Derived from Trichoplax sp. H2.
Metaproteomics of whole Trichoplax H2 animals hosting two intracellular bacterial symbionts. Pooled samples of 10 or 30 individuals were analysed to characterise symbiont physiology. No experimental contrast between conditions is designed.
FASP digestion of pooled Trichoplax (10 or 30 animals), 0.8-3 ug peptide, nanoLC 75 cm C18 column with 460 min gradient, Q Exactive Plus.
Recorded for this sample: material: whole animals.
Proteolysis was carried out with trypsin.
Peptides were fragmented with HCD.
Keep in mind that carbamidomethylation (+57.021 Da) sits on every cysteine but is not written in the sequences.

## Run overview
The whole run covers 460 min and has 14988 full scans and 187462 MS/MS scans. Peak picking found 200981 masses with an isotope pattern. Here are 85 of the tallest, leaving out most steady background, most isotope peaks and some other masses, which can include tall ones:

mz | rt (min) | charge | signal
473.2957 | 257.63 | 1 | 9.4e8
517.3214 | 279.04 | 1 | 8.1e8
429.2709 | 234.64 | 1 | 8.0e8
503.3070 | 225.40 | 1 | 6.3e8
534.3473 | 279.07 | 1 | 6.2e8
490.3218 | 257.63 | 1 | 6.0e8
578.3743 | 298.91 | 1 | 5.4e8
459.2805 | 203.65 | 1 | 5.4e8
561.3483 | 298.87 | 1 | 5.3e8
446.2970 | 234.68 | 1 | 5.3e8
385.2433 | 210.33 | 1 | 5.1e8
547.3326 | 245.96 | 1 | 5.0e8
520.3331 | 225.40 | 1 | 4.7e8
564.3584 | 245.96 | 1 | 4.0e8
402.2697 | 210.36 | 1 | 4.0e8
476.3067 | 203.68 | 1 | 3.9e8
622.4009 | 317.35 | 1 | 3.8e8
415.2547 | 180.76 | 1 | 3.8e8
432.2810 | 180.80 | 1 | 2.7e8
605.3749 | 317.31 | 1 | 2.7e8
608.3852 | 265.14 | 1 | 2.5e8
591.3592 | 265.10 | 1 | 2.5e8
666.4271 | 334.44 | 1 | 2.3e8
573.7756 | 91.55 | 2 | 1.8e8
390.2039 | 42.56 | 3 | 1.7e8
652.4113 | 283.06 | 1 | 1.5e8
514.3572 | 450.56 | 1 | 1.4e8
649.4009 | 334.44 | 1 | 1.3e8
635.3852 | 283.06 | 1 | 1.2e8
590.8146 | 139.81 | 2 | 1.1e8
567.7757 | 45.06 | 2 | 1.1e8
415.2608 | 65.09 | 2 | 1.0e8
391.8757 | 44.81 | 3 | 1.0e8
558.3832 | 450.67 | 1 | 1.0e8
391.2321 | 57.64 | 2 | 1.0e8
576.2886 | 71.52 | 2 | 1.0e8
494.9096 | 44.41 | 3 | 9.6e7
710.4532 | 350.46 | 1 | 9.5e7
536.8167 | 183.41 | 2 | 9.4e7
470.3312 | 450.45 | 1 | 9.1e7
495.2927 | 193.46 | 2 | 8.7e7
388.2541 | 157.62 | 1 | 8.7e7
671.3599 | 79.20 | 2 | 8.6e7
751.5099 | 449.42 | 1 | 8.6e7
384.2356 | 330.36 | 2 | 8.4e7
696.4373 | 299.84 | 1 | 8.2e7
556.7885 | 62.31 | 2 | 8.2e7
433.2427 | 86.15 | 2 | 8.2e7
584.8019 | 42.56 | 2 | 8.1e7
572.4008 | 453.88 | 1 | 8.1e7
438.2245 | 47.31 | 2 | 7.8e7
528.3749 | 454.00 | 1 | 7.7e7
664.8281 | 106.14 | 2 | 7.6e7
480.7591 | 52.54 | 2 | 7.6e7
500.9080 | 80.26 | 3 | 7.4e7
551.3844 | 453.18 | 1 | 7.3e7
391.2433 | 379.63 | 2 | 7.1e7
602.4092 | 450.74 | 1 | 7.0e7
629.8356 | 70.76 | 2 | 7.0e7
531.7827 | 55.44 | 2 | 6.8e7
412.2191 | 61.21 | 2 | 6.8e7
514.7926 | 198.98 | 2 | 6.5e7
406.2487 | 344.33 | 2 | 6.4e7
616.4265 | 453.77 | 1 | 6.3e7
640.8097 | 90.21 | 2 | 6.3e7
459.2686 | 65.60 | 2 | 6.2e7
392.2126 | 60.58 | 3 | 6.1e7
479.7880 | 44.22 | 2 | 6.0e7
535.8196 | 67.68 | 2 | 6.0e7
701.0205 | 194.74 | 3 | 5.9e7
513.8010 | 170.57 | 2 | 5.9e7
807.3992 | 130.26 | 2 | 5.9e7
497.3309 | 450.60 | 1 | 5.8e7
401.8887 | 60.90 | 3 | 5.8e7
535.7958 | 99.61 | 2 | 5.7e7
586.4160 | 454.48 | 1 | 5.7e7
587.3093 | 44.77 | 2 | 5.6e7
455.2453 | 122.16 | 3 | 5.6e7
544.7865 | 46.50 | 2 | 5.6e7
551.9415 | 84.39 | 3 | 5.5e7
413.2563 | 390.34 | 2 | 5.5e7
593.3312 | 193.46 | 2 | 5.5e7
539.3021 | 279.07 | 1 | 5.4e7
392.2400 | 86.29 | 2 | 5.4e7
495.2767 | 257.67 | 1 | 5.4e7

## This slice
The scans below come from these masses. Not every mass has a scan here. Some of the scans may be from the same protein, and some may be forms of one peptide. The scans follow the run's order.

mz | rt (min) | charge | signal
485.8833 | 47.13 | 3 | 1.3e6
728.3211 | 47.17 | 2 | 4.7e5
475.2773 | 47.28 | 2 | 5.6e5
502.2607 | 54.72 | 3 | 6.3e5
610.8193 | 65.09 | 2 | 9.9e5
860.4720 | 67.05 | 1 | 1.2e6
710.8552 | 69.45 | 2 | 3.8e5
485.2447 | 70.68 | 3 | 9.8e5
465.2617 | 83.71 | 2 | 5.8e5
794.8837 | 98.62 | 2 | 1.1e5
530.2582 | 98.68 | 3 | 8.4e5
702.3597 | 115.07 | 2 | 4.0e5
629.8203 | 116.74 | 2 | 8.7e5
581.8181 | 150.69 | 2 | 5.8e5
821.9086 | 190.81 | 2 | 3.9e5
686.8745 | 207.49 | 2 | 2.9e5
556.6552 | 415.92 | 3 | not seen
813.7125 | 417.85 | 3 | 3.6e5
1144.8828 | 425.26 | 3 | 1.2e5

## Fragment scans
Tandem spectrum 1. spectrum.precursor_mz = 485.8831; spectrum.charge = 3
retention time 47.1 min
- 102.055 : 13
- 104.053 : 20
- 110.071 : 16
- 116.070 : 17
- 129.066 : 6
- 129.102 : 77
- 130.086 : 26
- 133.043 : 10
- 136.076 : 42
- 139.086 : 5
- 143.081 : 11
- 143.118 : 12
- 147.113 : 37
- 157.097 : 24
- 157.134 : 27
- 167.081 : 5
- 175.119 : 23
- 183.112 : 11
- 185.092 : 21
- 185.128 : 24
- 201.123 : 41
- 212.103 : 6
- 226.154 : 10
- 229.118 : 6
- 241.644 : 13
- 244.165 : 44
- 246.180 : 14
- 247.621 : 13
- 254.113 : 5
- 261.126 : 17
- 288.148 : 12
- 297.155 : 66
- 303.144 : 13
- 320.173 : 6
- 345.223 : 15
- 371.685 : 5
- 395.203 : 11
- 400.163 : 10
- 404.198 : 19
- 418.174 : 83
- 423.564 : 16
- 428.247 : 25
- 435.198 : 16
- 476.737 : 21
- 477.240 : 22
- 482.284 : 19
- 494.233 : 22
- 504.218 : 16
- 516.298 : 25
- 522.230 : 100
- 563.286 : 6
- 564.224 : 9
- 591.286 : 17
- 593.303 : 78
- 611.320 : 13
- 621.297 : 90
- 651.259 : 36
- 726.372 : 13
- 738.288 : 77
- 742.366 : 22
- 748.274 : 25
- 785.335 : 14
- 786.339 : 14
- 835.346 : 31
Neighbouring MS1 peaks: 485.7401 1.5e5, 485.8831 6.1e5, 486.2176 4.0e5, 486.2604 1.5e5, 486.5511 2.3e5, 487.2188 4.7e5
Candidates, best first: {"YRDSVPSSCCPK": 0.99}
Source protein: Tetraspanin (TRIADDRAFT_52174, B3RLZ1, Trichoplax adhaerens)
Ion assignments: y1-H2O at 129.10 | y1-NH3 at 130.09 | immonium C(cam) at 133.04 | immonium Y at 136.08 | y1 at 147.11 | internal PS-CO at 157.10 | internal PS-H2O at 167.08 | internal PS at 185.09 | y2-H2O at 226.15 | y2 at 244.17 | b2-NH3 at 303.14 | b2 at 320.17 | y3 at 404.20 | y7^2+ at 418.17 | b3 at 435.20 | a4 at 494.23 | b4-H2O at 504.22 | b4 at 522.23 | y4 at 564.22 | a5 at 593.30 | b5 at 621.30 | y5 at 651.26 | y6 at 738.29 | y7 at 835.35

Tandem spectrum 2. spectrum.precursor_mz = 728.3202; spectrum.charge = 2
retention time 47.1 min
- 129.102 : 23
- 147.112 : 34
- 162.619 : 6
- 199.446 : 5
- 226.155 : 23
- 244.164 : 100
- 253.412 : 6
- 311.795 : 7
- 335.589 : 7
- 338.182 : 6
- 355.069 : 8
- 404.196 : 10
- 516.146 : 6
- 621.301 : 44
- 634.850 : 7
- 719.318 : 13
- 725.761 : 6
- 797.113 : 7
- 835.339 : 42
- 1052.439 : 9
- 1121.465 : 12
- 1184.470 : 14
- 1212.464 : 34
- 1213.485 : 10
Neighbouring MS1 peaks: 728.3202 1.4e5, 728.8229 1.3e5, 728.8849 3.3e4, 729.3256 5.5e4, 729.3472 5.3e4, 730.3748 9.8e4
The same neutral mass as scan 1, in a different charge state and at about the same time. Shared peaks include that scan's b5, y1, y2, y3 and y7.
Candidates, best first: {"YRDSVPSSCCPK": 0.90}
Source protein: Tetraspanin (TRIADDRAFT_52174, B3RLZ1, Trichoplax adhaerens)
Ion assignments: y1-H2O at 129.10 | y1 at 147.11 | y2-H2O at 226.16 | y2 at 244.16 | y3 at 404.20 | b5 at 621.30 | p-H2O^2+ at 719.32 | y7 at 835.34 | b9 at 1052.44 | a10 at 1184.47 | b10 at 1212.46

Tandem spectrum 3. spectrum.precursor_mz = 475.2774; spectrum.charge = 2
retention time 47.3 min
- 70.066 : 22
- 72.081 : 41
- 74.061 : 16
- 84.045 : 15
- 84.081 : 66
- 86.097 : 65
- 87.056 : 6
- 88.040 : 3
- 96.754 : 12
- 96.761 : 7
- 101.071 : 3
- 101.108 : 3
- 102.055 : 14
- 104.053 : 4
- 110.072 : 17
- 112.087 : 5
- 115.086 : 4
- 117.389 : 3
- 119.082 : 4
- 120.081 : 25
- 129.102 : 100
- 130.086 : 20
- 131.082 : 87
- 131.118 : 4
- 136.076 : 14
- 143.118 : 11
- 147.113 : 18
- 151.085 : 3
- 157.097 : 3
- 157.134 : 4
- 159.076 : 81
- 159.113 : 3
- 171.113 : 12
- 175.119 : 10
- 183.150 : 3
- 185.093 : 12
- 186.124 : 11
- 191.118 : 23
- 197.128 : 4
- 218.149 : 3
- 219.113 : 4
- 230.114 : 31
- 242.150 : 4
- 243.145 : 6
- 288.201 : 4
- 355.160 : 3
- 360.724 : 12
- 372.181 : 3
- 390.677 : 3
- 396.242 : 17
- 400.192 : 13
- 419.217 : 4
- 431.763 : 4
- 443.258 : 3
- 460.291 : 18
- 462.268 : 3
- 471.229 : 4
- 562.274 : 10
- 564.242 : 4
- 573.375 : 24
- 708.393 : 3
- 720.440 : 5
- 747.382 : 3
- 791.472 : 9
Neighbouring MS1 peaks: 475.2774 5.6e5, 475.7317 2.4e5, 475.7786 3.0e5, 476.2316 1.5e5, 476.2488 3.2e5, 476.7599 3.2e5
Candidates, best first: {"SAAFLANKK": 0.99}
Source protein: Maestro heat-like repeat-containing protein family member 1 (TRIADDRAFT_52558, B3RJ38, Trichoplax adhaerens)
Ion assignments: immonium K-NH3 at 84.08 | immonium L/I at 86.10 | immonium N at 87.06 | immonium K at 101.11 | immonium F at 120.08 | y1-H2O at 129.10 | y1-NH3 at 130.09 | a2 at 131.08 | y1 at 147.11 | b2 at 159.08 | internal AF-CO at 191.12 | internal AF at 219.11 | b3 at 230.11 | internal NK at 243.15 | y6^2+ at 360.72 | y7^2+ at 396.24 | y8^2+ at 431.76 | y4-NH3 at 443.26 | y4 at 460.29 | y5 at 573.38 | y6 at 720.44 | y7 at 791.47

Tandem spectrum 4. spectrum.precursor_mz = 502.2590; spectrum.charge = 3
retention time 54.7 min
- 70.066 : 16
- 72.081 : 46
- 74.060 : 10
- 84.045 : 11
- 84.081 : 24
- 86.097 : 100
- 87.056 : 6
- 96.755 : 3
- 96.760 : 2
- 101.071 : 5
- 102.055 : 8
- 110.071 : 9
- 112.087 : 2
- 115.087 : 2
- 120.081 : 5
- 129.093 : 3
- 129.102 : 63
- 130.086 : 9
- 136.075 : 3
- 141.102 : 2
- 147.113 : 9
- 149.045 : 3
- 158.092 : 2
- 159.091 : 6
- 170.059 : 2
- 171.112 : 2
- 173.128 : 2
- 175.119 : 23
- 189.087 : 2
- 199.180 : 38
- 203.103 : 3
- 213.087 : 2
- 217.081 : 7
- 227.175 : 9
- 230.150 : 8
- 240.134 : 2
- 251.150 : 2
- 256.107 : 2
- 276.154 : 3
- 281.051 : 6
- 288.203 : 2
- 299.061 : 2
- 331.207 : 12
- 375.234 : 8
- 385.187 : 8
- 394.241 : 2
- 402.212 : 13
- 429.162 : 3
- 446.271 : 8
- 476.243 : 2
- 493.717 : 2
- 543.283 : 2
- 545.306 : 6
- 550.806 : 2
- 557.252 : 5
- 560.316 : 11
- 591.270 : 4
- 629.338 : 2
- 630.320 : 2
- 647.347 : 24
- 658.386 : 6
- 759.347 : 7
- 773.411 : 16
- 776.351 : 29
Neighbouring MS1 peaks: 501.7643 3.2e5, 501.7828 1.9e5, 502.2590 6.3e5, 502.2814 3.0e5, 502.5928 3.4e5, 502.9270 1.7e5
Candidates, best first: {"TTKPDSEVSNASLR": 0.99}
Source protein: Maestro heat-like repeat-containing protein family member 1 (TRIADDRAFT_52558, B3RJ38, Trichoplax adhaerens)
Ion assignments: immonium P at 70.07 | immonium V at 72.08 | a1 at 74.06 | immonium E-H2O at 84.05 | immonium K-NH3 at 84.08 | immonium L/I at 86.10 | immonium N at 87.06 | immonium E at 102.06 | immonium R-NH3 at 112.09 | y1-NH3 at 158.09 | y1 at 175.12 | internal SE-CO at 189.09 | b2 at 203.10 | internal PD at 213.09 | internal SE at 217.08 | internal TK at 230.15 | y2 at 288.20 | y3 at 375.23 | internal PDSE at 429.16 | y4 at 446.27 | b5 at 543.28 | b11-NH3^2+ at 557.25 | y5 at 560.32 | y6-H2O at 629.34 | b6 at 630.32 | y6 at 647.35 | b7 at 759.35

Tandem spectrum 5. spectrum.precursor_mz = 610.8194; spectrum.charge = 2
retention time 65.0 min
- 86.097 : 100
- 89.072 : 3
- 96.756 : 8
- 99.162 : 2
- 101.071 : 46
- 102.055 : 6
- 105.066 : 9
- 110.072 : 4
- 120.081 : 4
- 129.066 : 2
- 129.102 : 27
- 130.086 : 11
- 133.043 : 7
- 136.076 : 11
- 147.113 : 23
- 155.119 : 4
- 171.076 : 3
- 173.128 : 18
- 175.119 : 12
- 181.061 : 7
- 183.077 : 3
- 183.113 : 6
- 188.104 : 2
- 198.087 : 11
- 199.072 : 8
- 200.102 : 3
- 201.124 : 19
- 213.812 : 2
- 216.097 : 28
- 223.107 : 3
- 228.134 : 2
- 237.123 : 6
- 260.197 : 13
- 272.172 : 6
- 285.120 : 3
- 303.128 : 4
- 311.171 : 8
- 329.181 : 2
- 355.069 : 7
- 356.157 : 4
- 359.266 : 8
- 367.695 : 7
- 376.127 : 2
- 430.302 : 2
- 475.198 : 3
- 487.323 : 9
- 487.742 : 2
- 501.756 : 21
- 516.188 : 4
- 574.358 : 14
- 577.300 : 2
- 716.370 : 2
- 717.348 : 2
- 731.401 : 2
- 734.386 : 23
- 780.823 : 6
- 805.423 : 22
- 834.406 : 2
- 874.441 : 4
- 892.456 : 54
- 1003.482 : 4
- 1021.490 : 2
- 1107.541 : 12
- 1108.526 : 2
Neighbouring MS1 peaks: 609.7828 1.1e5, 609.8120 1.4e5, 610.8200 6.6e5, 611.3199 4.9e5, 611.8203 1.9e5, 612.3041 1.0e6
Candidates, best first: {"ISQSACSGAVIK": 0.99}
Source protein: Tetraspanin (TRIADDRAFT_52174, B3RLZ1, Trichoplax adhaerens)
Ion assignments: immonium L/I at 86.10 | immonium Q at 101.07 | internal GA at 129.07 | y1-H2O at 129.10 | y1-NH3 at 130.09 | immonium C(cam) at 133.04 | y1 at 147.11 | a2 at 173.13 | b2-H2O at 183.11 | internal SQ-CO at 188.10 | internal SQ-H2O at 198.09 | b2 at 201.12 | internal SQ at 216.10 | internal GAV at 228.13 | y2 at 260.20 | internal SQS-H2O at 285.12 | internal SQS at 303.13 | b3-H2O at 311.17 | b3 at 329.18 | y3 at 359.27 | y7^2+ at 367.70 | internal ACSG at 376.13 | y4 at 430.30 | y5 at 487.32 | y10-H2O^2+ at 501.76 | y6 at 574.36 | y7-H2O at 716.37 | y7 at 734.39 | y8 at 805.42 | y9-H2O at 874.44 | y9 at 892.46 | y10-NH3 at 1003.48 | y11 at 1107.54

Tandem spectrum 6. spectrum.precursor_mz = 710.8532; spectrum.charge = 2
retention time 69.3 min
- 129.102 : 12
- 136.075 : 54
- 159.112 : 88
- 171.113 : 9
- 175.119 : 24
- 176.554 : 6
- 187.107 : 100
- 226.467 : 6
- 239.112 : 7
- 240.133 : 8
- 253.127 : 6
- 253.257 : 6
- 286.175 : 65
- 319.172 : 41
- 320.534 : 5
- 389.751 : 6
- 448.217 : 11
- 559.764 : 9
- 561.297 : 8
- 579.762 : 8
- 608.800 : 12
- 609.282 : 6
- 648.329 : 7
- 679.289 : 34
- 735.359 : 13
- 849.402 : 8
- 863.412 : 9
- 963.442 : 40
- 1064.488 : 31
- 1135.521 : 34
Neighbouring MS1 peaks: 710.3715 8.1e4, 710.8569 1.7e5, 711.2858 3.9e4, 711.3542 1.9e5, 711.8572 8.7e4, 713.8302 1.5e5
Candidates, best first: {"SVVATNNSSLESGR": 0.99}
Source protein: Protein kinase domain-containing protein (TRIADDRAFT_23127, B3RTD3, Trichoplax adhaerens)
Ion assignments: a2 at 159.11 | internal VA at 171.11 | y1 at 175.12 | b2 at 187.11 | b3 at 286.18 | y3 at 319.17 | y4 at 448.22 | y5 at 561.30 | y12-H2O^2+ at 608.80 | y12-NH3^2+ at 609.28 | y6 at 648.33 | y7 at 735.36 | y8 at 849.40 | y9 at 963.44 | y10 at 1064.49 | y11 at 1135.52

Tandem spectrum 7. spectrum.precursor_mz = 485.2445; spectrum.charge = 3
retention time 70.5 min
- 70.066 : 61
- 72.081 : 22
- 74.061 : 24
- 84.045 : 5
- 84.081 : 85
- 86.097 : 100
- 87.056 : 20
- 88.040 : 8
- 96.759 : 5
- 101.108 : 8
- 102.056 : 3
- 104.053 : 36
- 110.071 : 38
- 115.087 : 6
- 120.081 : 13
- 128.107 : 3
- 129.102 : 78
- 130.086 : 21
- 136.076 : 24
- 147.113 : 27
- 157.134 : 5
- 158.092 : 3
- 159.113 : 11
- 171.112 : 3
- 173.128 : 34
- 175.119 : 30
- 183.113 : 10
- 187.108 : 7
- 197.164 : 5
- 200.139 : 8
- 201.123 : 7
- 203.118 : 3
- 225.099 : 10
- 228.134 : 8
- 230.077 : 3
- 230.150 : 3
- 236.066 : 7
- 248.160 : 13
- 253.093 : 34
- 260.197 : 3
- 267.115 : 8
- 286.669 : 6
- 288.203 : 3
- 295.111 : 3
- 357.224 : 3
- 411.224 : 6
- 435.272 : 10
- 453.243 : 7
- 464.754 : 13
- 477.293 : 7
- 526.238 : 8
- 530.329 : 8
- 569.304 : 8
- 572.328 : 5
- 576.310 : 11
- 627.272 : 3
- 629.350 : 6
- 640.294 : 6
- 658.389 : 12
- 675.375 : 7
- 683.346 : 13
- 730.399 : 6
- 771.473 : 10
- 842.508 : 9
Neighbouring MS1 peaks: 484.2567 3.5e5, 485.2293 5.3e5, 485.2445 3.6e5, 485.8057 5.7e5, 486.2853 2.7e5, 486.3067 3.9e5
Candidates, best first: {"DHSVSPTTGHFIR": 0.99}
Source protein: Bacterial surface antigen (D15) domain-containing protein (TRIADDRAFT_53259, B3RNR4, Trichoplax adhaerens)
Ion assignments: immonium P at 70.07 | immonium V at 72.08 | immonium T at 74.06 | immonium L/I at 86.10 | a1 at 88.04 | immonium H at 110.07 | immonium F at 120.08 | y1-NH3 at 158.09 | y1 at 175.12 | a2 at 225.10 | b2 at 253.09 | y4^2+ at 286.67 | y2 at 288.20 | y3 at 435.27 | y8^2+ at 464.75 | y4 at 572.33 | y5 at 629.35 | y6 at 730.40
Looks chimeric with: KAIQILER/2 at m/z 485.81, with b2 at 200.14 | y4 at 530.33 | y5 at 658.39 | y6 at 771.47 | y7 at 842.51

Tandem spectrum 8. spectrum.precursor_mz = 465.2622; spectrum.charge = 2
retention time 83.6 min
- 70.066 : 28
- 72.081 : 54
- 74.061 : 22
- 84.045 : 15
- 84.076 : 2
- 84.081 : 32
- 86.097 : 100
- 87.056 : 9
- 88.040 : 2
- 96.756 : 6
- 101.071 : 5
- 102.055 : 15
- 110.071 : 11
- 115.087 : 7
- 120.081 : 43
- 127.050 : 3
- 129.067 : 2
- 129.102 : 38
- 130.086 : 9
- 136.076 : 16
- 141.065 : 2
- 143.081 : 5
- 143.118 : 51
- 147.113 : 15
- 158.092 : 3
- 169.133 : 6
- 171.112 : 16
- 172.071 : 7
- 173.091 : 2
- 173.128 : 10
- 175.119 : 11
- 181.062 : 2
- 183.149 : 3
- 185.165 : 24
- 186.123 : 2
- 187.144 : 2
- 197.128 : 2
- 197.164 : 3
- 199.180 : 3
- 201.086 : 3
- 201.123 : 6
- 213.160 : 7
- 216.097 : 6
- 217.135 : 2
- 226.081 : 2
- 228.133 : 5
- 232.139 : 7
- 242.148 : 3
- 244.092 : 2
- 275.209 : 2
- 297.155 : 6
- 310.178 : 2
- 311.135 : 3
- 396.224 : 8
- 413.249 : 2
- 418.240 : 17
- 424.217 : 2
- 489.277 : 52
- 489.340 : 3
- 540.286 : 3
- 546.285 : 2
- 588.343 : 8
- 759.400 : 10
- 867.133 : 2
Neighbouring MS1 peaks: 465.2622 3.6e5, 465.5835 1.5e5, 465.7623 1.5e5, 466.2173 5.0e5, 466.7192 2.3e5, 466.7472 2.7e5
Candidates, best first: {"GLGNVASVGR": 0.99}
Source protein: Maestro heat-like repeat-containing protein family member 1 (TRIADDRAFT_52558, B3RJ38, Trichoplax adhaerens)
Ion assignments: immonium V at 72.08 | immonium L/I at 86.10 | immonium N at 87.06 | a2 at 143.12 | y1-NH3 at 158.09 | b2 at 171.11 | internal GN at 172.07 | y1 at 175.12 | b3 at 228.13 | y2 at 232.14 | y4 at 418.24 | b5-NH3 at 424.22 | y5 at 489.28 | y6 at 588.34 | y8 at 759.40

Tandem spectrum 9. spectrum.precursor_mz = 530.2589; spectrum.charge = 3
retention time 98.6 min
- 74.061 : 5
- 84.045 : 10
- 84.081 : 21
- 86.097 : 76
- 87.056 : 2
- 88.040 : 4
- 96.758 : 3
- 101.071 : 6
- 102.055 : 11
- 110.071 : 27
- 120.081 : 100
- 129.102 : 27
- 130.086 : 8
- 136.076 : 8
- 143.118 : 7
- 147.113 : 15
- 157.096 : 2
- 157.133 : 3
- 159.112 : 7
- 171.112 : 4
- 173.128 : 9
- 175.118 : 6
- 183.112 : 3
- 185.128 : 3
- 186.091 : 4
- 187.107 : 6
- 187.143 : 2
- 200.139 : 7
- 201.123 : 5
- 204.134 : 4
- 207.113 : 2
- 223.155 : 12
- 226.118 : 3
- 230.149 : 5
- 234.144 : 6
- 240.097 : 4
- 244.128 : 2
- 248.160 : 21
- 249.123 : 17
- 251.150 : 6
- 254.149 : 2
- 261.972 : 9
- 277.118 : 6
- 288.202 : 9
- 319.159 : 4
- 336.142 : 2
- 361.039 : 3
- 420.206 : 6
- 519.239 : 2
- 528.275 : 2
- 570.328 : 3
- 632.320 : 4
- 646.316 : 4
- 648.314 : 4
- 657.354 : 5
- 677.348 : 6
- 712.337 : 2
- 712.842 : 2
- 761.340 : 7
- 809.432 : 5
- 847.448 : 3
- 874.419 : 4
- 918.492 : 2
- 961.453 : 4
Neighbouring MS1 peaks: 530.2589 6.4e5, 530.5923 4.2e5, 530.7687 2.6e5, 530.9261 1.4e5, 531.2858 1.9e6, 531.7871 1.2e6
Candidates, best first: {"FEQEHAGLGSLGDTK": 0.99}
Source protein: Bacterial surface antigen (D15) domain-containing protein (TRIADDRAFT_53259, B3RNR4, Trichoplax adhaerens)
Ion assignments: y1^2+ at 74.06 | immonium E-H2O at 84.05 | immonium K-NH3 at 84.08 | immonium L/I at 86.10 | immonium D at 88.04 | immonium Q at 101.07 | immonium E at 102.06 | immonium H at 110.07 | immonium F at 120.08 | y1-H2O at 129.10 | y1-NH3 at 130.09 | internal GL-CO at 143.12 | y1 at 147.11 | internal GL at 171.11 | internal SL-CO at 173.13 | internal SL-H2O at 183.11 | internal SL at 201.12 | y2-H2O at 230.15 | y2 at 248.16 | a2 at 249.12 | b2 at 277.12 | b5^2+ at 336.14 | y4 at 420.21 | y11^2+ at 528.28 | y13-NH3^2+ at 648.31 | y7 at 677.35 | y14-H2O^2+ at 712.34 | y14-NH3^2+ at 712.84 | y9 at 847.45 | y10 at 918.49

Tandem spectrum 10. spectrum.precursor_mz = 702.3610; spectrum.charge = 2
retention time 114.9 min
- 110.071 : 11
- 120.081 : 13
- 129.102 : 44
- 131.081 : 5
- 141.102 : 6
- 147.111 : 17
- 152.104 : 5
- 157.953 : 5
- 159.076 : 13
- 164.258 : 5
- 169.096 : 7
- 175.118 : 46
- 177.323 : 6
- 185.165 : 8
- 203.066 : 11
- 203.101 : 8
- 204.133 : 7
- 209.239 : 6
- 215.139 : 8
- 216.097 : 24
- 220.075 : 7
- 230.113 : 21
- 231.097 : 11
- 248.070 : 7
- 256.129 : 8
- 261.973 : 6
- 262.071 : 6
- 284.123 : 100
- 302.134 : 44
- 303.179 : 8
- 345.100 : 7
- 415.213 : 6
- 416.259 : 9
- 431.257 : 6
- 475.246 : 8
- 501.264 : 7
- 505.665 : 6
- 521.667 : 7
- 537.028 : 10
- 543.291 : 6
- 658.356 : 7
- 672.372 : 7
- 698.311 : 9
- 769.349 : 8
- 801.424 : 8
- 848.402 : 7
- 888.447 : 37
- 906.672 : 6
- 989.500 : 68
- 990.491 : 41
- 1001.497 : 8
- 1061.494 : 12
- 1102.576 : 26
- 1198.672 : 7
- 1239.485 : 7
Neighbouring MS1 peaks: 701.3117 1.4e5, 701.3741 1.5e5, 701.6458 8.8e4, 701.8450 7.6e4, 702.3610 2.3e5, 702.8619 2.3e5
Candidates, best first: {"DSVLTSEQQIQR": 0.99}
Source protein: J domain-containing protein (TRIADDRAFT_56470, B3RY83, Trichoplax adhaerens)
Ion assignments: y1 at 175.12 | b2 at 203.07 | internal LT at 215.14 | b3-H2O at 284.12 | b3 at 302.13 | y2 at 303.18 | b4 at 415.21 | y3 at 416.26 | y9-NH3^2+ at 543.29 | y5 at 672.37 | y6 at 801.42 | y7 at 888.45 | y8 at 989.50 | y9 at 1102.58

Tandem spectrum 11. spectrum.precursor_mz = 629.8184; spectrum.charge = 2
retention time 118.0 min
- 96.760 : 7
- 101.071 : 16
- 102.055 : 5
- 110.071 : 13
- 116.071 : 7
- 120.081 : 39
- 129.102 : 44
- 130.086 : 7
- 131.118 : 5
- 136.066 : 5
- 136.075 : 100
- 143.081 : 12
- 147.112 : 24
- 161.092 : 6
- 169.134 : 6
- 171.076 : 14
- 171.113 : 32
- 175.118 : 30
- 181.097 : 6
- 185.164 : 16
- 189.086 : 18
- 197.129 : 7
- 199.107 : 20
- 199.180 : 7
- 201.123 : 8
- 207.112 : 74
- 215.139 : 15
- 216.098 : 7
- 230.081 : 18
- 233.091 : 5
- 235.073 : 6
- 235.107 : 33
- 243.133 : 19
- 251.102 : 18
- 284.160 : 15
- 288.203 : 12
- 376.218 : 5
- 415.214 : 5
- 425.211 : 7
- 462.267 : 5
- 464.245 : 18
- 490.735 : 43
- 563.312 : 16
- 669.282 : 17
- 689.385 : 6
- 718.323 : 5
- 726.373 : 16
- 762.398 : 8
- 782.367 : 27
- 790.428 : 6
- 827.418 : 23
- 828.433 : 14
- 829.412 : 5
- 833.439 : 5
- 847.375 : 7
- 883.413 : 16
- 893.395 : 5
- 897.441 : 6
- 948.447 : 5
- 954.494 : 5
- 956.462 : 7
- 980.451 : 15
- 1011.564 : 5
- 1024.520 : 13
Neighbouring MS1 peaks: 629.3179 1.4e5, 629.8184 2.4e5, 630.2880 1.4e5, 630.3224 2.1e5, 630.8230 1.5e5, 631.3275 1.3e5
Candidates, best first: {"STLETYVSTTR selected as M+1": 0.90}
Ion assignments: immonium E at 102.06 | immonium Y at 136.08 | a2 at 161.09 | b2-H2O at 171.08 | y1 at 175.12 | b2 at 189.09 | b3-H2O at 284.16 | y4 at 464.25 | y5 at 563.31 | y6 at 726.37 | y7 at 827.42 | y8 at 956.46
Looks chimeric with: AYAYTVDVTQK/2 at m/z 629.82, with y1 at 147.11 | b2 at 235.11 | y3 at 376.22 | y6 at 689.39 | y7 at 790.43 | b8 at 883.41

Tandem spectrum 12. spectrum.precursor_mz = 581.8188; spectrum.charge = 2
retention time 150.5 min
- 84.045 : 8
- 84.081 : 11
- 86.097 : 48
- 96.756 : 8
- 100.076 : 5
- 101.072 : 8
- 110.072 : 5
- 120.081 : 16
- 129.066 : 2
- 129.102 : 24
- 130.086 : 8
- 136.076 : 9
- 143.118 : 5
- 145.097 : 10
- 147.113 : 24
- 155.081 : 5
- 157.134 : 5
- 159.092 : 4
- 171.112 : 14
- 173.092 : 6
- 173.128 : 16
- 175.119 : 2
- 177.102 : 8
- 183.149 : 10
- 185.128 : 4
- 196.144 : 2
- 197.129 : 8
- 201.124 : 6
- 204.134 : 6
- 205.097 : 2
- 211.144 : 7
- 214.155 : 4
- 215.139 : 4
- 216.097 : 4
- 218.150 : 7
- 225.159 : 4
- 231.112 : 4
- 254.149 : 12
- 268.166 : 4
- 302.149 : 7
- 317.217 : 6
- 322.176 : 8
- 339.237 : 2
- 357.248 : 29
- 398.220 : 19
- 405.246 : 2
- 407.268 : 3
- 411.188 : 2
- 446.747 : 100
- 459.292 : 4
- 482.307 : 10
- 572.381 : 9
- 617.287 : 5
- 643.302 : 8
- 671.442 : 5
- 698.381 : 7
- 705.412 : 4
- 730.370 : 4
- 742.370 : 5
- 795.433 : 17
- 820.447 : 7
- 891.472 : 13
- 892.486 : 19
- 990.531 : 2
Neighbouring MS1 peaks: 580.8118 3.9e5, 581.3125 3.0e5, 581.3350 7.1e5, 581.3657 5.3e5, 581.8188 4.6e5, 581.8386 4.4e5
Candidates, best first: {"ATVADSLTSIGK": 0.99}
Source protein: Maestro heat-like repeat-containing protein family member 1 (TRIADDRAFT_52558, B3RJ38, Trichoplax adhaerens)
Ion assignments: immonium K-NH3 at 84.08 | immonium L/I at 86.10 | y1-H2O at 129.10 | y1-NH3 at 130.09 | a2 at 145.10 | y1 at 147.11 | b2-H2O at 155.08 | b2 at 173.09 | y2 at 204.13 | b3-H2O at 254.15 | y3 at 317.22 | y7 at 705.41 | y8 at 820.45 | y9 at 891.47
Looks chimeric with: IGVPPSEPLPR/2 at m/z 581.34, with b2 at 171.11 | y1 at 175.12 | y4 at 482.31 | y6 at 698.38 | y7 at 795.43 | y8 at 892.49

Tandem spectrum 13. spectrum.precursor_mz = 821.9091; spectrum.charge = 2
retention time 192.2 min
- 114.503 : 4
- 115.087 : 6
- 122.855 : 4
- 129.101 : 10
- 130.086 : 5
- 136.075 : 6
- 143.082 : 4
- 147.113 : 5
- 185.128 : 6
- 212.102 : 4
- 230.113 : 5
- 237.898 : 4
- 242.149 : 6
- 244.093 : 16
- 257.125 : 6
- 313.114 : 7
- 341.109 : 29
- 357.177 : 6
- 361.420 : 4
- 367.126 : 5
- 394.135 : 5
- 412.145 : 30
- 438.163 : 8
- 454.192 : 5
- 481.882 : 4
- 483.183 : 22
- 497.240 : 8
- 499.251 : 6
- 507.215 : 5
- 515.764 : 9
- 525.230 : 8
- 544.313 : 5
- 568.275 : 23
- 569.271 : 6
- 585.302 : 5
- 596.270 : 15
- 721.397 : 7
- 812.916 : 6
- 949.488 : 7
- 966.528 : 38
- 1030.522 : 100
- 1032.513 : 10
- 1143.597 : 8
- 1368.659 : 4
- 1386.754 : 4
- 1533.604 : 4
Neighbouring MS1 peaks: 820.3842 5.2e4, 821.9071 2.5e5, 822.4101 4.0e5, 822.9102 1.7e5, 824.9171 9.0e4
Candidates, best first: no reliable match

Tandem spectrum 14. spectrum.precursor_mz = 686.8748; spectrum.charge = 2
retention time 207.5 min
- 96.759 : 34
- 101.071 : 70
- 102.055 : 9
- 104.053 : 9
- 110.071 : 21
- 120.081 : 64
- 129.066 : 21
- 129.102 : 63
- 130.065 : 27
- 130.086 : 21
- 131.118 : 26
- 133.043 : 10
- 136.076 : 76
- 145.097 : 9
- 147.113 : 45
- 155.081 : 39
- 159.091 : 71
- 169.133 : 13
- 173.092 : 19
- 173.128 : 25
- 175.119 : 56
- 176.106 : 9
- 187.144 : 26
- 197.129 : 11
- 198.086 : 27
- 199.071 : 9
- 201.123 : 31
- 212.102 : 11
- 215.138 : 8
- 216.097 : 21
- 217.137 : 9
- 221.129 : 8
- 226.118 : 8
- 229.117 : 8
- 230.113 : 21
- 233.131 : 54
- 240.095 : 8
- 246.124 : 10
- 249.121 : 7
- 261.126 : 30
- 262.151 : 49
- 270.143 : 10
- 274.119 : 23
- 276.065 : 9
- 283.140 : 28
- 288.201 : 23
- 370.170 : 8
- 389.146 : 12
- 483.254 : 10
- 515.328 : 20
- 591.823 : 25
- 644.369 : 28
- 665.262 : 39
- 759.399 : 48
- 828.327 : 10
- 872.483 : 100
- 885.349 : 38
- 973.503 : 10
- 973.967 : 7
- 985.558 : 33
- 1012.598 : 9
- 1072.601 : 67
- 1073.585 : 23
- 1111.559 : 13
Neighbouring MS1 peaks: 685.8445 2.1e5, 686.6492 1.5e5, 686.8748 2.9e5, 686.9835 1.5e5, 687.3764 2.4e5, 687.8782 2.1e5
Candidates, best first: {"ATQSLLDENILR": 0.99}
Source protein: Biogenesis of lysosome-related organelles complex 1 subunit 7 (TRIADDRAFT_63619, B3RN86, Trichoplax adhaerens)
Ion assignments: immonium Q at 101.07 | immonium E at 102.06 | a2 at 145.10 | b2-H2O at 155.08 | b2 at 173.09 | y1 at 175.12 | b3-H2O at 283.14 | y2 at 288.20 | b4-H2O at 370.17 | b5-H2O at 483.25 | y4 at 515.33 | y10-H2O^2+ at 591.82 | y5 at 644.37 | y6 at 759.40 | y7 at 872.48 | y8 at 985.56 | y9 at 1072.60

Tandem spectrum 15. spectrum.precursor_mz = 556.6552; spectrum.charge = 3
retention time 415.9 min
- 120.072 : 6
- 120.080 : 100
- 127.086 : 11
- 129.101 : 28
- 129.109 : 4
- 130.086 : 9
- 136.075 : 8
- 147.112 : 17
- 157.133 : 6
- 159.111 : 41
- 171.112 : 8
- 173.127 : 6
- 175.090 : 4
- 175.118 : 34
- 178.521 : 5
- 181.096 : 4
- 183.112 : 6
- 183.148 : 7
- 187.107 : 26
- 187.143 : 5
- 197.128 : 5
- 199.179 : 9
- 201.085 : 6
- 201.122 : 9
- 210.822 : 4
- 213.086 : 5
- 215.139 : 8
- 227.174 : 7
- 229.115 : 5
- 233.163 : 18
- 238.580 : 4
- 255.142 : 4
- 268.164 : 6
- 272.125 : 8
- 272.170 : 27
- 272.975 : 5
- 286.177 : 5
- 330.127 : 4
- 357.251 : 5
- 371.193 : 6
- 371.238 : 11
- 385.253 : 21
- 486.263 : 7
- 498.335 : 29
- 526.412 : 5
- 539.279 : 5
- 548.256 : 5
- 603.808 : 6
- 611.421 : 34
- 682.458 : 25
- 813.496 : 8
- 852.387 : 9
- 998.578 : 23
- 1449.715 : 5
Candidates, best first: {"SVVAEAIGQMALILPR": 0.99}
Source protein: Maestro heat-like repeat-containing protein family member 1 (TRIADDRAFT_52558, B3RJ38, Trichoplax adhaerens)
Ion assignments: a2 at 159.11 | internal VA at 171.11 | y1 at 175.12 | b2 at 187.11 | internal LI-CO at 199.18 | internal AE at 201.09 | internal LI at 227.17 | y2-NH3 at 255.14 | b3-H2O at 268.16 | internal AEA at 272.13 | y2 at 272.17 | b3 at 286.18 | internal VAEA at 371.19 | y3 at 385.25 | y4 at 498.34 | b6-H2O at 539.28 | y5 at 611.42 | y6 at 682.46 | y7 at 813.50 | y9 at 998.58

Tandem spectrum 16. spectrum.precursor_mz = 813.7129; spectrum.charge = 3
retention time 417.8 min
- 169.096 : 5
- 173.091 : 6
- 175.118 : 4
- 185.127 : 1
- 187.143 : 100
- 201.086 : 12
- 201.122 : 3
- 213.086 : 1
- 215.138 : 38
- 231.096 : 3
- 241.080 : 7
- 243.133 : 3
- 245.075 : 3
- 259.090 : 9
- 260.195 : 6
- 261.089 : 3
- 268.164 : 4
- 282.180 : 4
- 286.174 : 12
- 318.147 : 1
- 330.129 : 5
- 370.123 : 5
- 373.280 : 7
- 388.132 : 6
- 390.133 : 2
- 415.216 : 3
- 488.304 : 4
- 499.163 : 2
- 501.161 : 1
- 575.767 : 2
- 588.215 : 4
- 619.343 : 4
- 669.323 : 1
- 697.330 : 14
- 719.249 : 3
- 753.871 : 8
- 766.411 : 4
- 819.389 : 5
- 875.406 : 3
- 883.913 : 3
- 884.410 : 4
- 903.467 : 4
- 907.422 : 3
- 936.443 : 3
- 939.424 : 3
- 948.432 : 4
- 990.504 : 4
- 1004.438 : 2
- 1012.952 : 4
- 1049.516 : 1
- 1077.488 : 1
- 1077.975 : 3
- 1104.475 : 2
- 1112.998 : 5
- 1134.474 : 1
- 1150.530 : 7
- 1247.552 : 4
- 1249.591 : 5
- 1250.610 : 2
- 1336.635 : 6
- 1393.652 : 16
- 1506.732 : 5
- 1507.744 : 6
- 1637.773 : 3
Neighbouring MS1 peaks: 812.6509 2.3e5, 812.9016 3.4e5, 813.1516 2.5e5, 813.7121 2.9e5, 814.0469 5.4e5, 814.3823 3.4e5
Candidates, best first: {"TLAEEEEMLGSVCSHFMDLLK": 0.99}
Source protein: Maestro heat-like repeat-containing protein family member 1 (TRIADDRAFT_52558, B3RJ38, Trichoplax adhaerens)
Ion assignments: internal AE-CO at 173.09 | internal LA at 185.13 | y3^2+ at 187.14 | internal AE at 201.09 | b2 at 215.14 | internal EE-CO at 231.10 | internal EE-H2O at 241.08 | internal EE at 259.09 | y2 at 260.20 | internal EM at 261.09 | b3-H2O at 268.16 | b3 at 286.17 | internal AEE at 330.13 | internal EEE-H2O at 370.12 | y3 at 373.28 | internal EEE at 388.13 | internal EEM at 390.13 | b4 at 415.22 | y4 at 488.30 | y9^2+ at 575.77 | y5 at 619.34 | y12^2+ at 697.33 | y13^2+ at 753.87 | y6 at 766.41 | y14^2+ at 819.39 | y15-NH3^2+ at 875.41 | y15^2+ at 883.91 | y15^2+ M+1 at 884.41 | y7 at 903.47 | y16-H2O^2+ at 939.42 | y16^2+ at 948.43 | y8 at 990.50 | y17-NH3^2+ at 1004.44 | y17^2+ at 1012.95 | y19-NH3^2+ at 1104.48 | y19^2+ at 1113.00 | y9 at 1150.53 | y10 at 1249.59 | y11 at 1336.64 | y12 at 1393.65 | y13 at 1506.73 | y13 M+1 at 1507.74 | y14 at 1637.77

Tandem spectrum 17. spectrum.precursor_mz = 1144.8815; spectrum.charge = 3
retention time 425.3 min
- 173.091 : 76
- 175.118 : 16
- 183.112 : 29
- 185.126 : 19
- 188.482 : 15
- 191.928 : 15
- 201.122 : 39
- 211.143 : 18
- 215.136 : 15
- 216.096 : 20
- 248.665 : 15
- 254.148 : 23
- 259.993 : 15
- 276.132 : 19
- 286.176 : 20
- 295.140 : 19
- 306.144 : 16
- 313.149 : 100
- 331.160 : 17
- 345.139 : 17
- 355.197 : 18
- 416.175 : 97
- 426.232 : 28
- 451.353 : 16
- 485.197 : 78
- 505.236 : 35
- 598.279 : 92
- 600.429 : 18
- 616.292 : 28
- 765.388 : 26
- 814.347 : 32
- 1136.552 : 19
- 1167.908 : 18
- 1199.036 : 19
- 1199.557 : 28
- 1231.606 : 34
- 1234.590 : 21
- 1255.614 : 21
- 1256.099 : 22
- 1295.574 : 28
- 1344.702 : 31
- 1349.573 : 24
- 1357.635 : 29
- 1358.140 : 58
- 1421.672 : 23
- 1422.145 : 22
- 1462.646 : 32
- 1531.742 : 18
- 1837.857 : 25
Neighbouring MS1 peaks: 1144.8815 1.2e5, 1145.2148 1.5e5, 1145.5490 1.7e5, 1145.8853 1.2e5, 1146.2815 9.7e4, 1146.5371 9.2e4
Candidates, best first: {"TAISAFQGFLTLSEEFEVLDEIDKEDGWDK": 0.90}
Source protein: Maestro heat-like repeat-containing protein family member 1 (TRIADDRAFT_52558, B3RJ38, Trichoplax adhaerens)
Ion assignments: b2 at 173.09 | y3-NH3^2+ at 216.10 | b3 at 286.18 | internal SAF at 306.14 | b4-H2O at 355.20 | b5-H2O at 426.23 | y4 at 505.24 | y20^2+ at 1199.04 | y21^2+ at 1255.61 | y11 at 1349.57 | y23^2+ at 1357.64 | y23^2+ M+1 at 1358.14 | y24^2+ at 1421.67 | y12 at 1462.65 | y15 at 1837.86

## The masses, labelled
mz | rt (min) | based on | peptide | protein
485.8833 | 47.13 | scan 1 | YRDSVPSSCCPK | Tetraspanin (B3RLZ1)
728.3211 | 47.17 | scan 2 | YRDSVPSSCCPK | Tetraspanin (B3RLZ1)
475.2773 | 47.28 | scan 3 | SAAFLANKK | Maestro heat-like repeat-containing protein family member 1 (B3RJ38)
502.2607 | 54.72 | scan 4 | TTKPDSEVSNASLR | Maestro heat-like repeat-containing protein family member 1 (B3RJ38)
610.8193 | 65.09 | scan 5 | ISQSACSGAVIK | Tetraspanin (B3RLZ1)
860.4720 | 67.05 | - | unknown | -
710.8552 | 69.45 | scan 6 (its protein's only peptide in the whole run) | SVVATNNSSLESGR | Protein kinase domain-containing protein (B3RTD3) (rests on one peptide)
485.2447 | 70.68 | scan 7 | DHSVSPTTGHFIR | Bacterial surface antigen (D15) domain-containing protein (B3RNR4)
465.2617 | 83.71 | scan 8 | GLGNVASVGR | Maestro heat-like repeat-containing protein family member 1 (B3RJ38)
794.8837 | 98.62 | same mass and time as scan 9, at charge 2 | FEQEHAGLGSLGDTK | Bacterial surface antigen (D15) domain-containing protein (B3RNR4)
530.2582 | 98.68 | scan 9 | FEQEHAGLGSLGDTK | Bacterial surface antigen (D15) domain-containing protein (B3RNR4)
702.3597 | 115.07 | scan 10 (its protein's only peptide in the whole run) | DSVLTSEQQIQR | J domain-containing protein (B3RY83) (rests on one peptide)
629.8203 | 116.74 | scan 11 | STLETYVSTTR selected as M+1 | -
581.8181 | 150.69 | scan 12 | ATVADSLTSIGK | Maestro heat-like repeat-containing protein family member 1 (B3RJ38)
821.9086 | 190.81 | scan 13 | unknown | -
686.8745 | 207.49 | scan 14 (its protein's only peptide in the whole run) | ATQSLLDENILR | Biogenesis of lysosome-related organelles complex 1 subunit 7 (B3RN86) (rests on one peptide)
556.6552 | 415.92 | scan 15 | SVVAEAIGQMALILPR | Maestro heat-like repeat-containing protein family member 1 (B3RJ38)
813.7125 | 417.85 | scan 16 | TLAEEEEMLGSVCSHFMDLLK | Maestro heat-like repeat-containing protein family member 1 (B3RJ38)
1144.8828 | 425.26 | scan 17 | TAISAFQGFLTLSEEFEVLDEIDKEDGWDK | Maestro heat-like repeat-containing protein family member 1 (B3RJ38)

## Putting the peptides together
- Scans 1, 2 and 5: 2 peptides of Tetraspanin (TRIADDRAFT_52174, B3RLZ1, Trichoplax adhaerens). These scans cover residues 169-180 and 216-227 of its 265 residues.
- Scans 3, 4, 8, 12, 15, 16 and 17: 7 peptides of Maestro heat-like repeat-containing protein family member 1 (TRIADDRAFT_52558, B3RJ38, Trichoplax adhaerens). These scans cover residues 42-53, 257-272, 465-478, 522-530, 1092-1112, 1192-1221 and 1315-1324 of its 1569 residues.
- Scans 7 and 9: 2 peptides of Bacterial surface antigen (D15) domain-containing protein (TRIADDRAFT_53259, B3RNR4, Trichoplax adhaerens). These scans cover residues 310-337 of its 508 residues.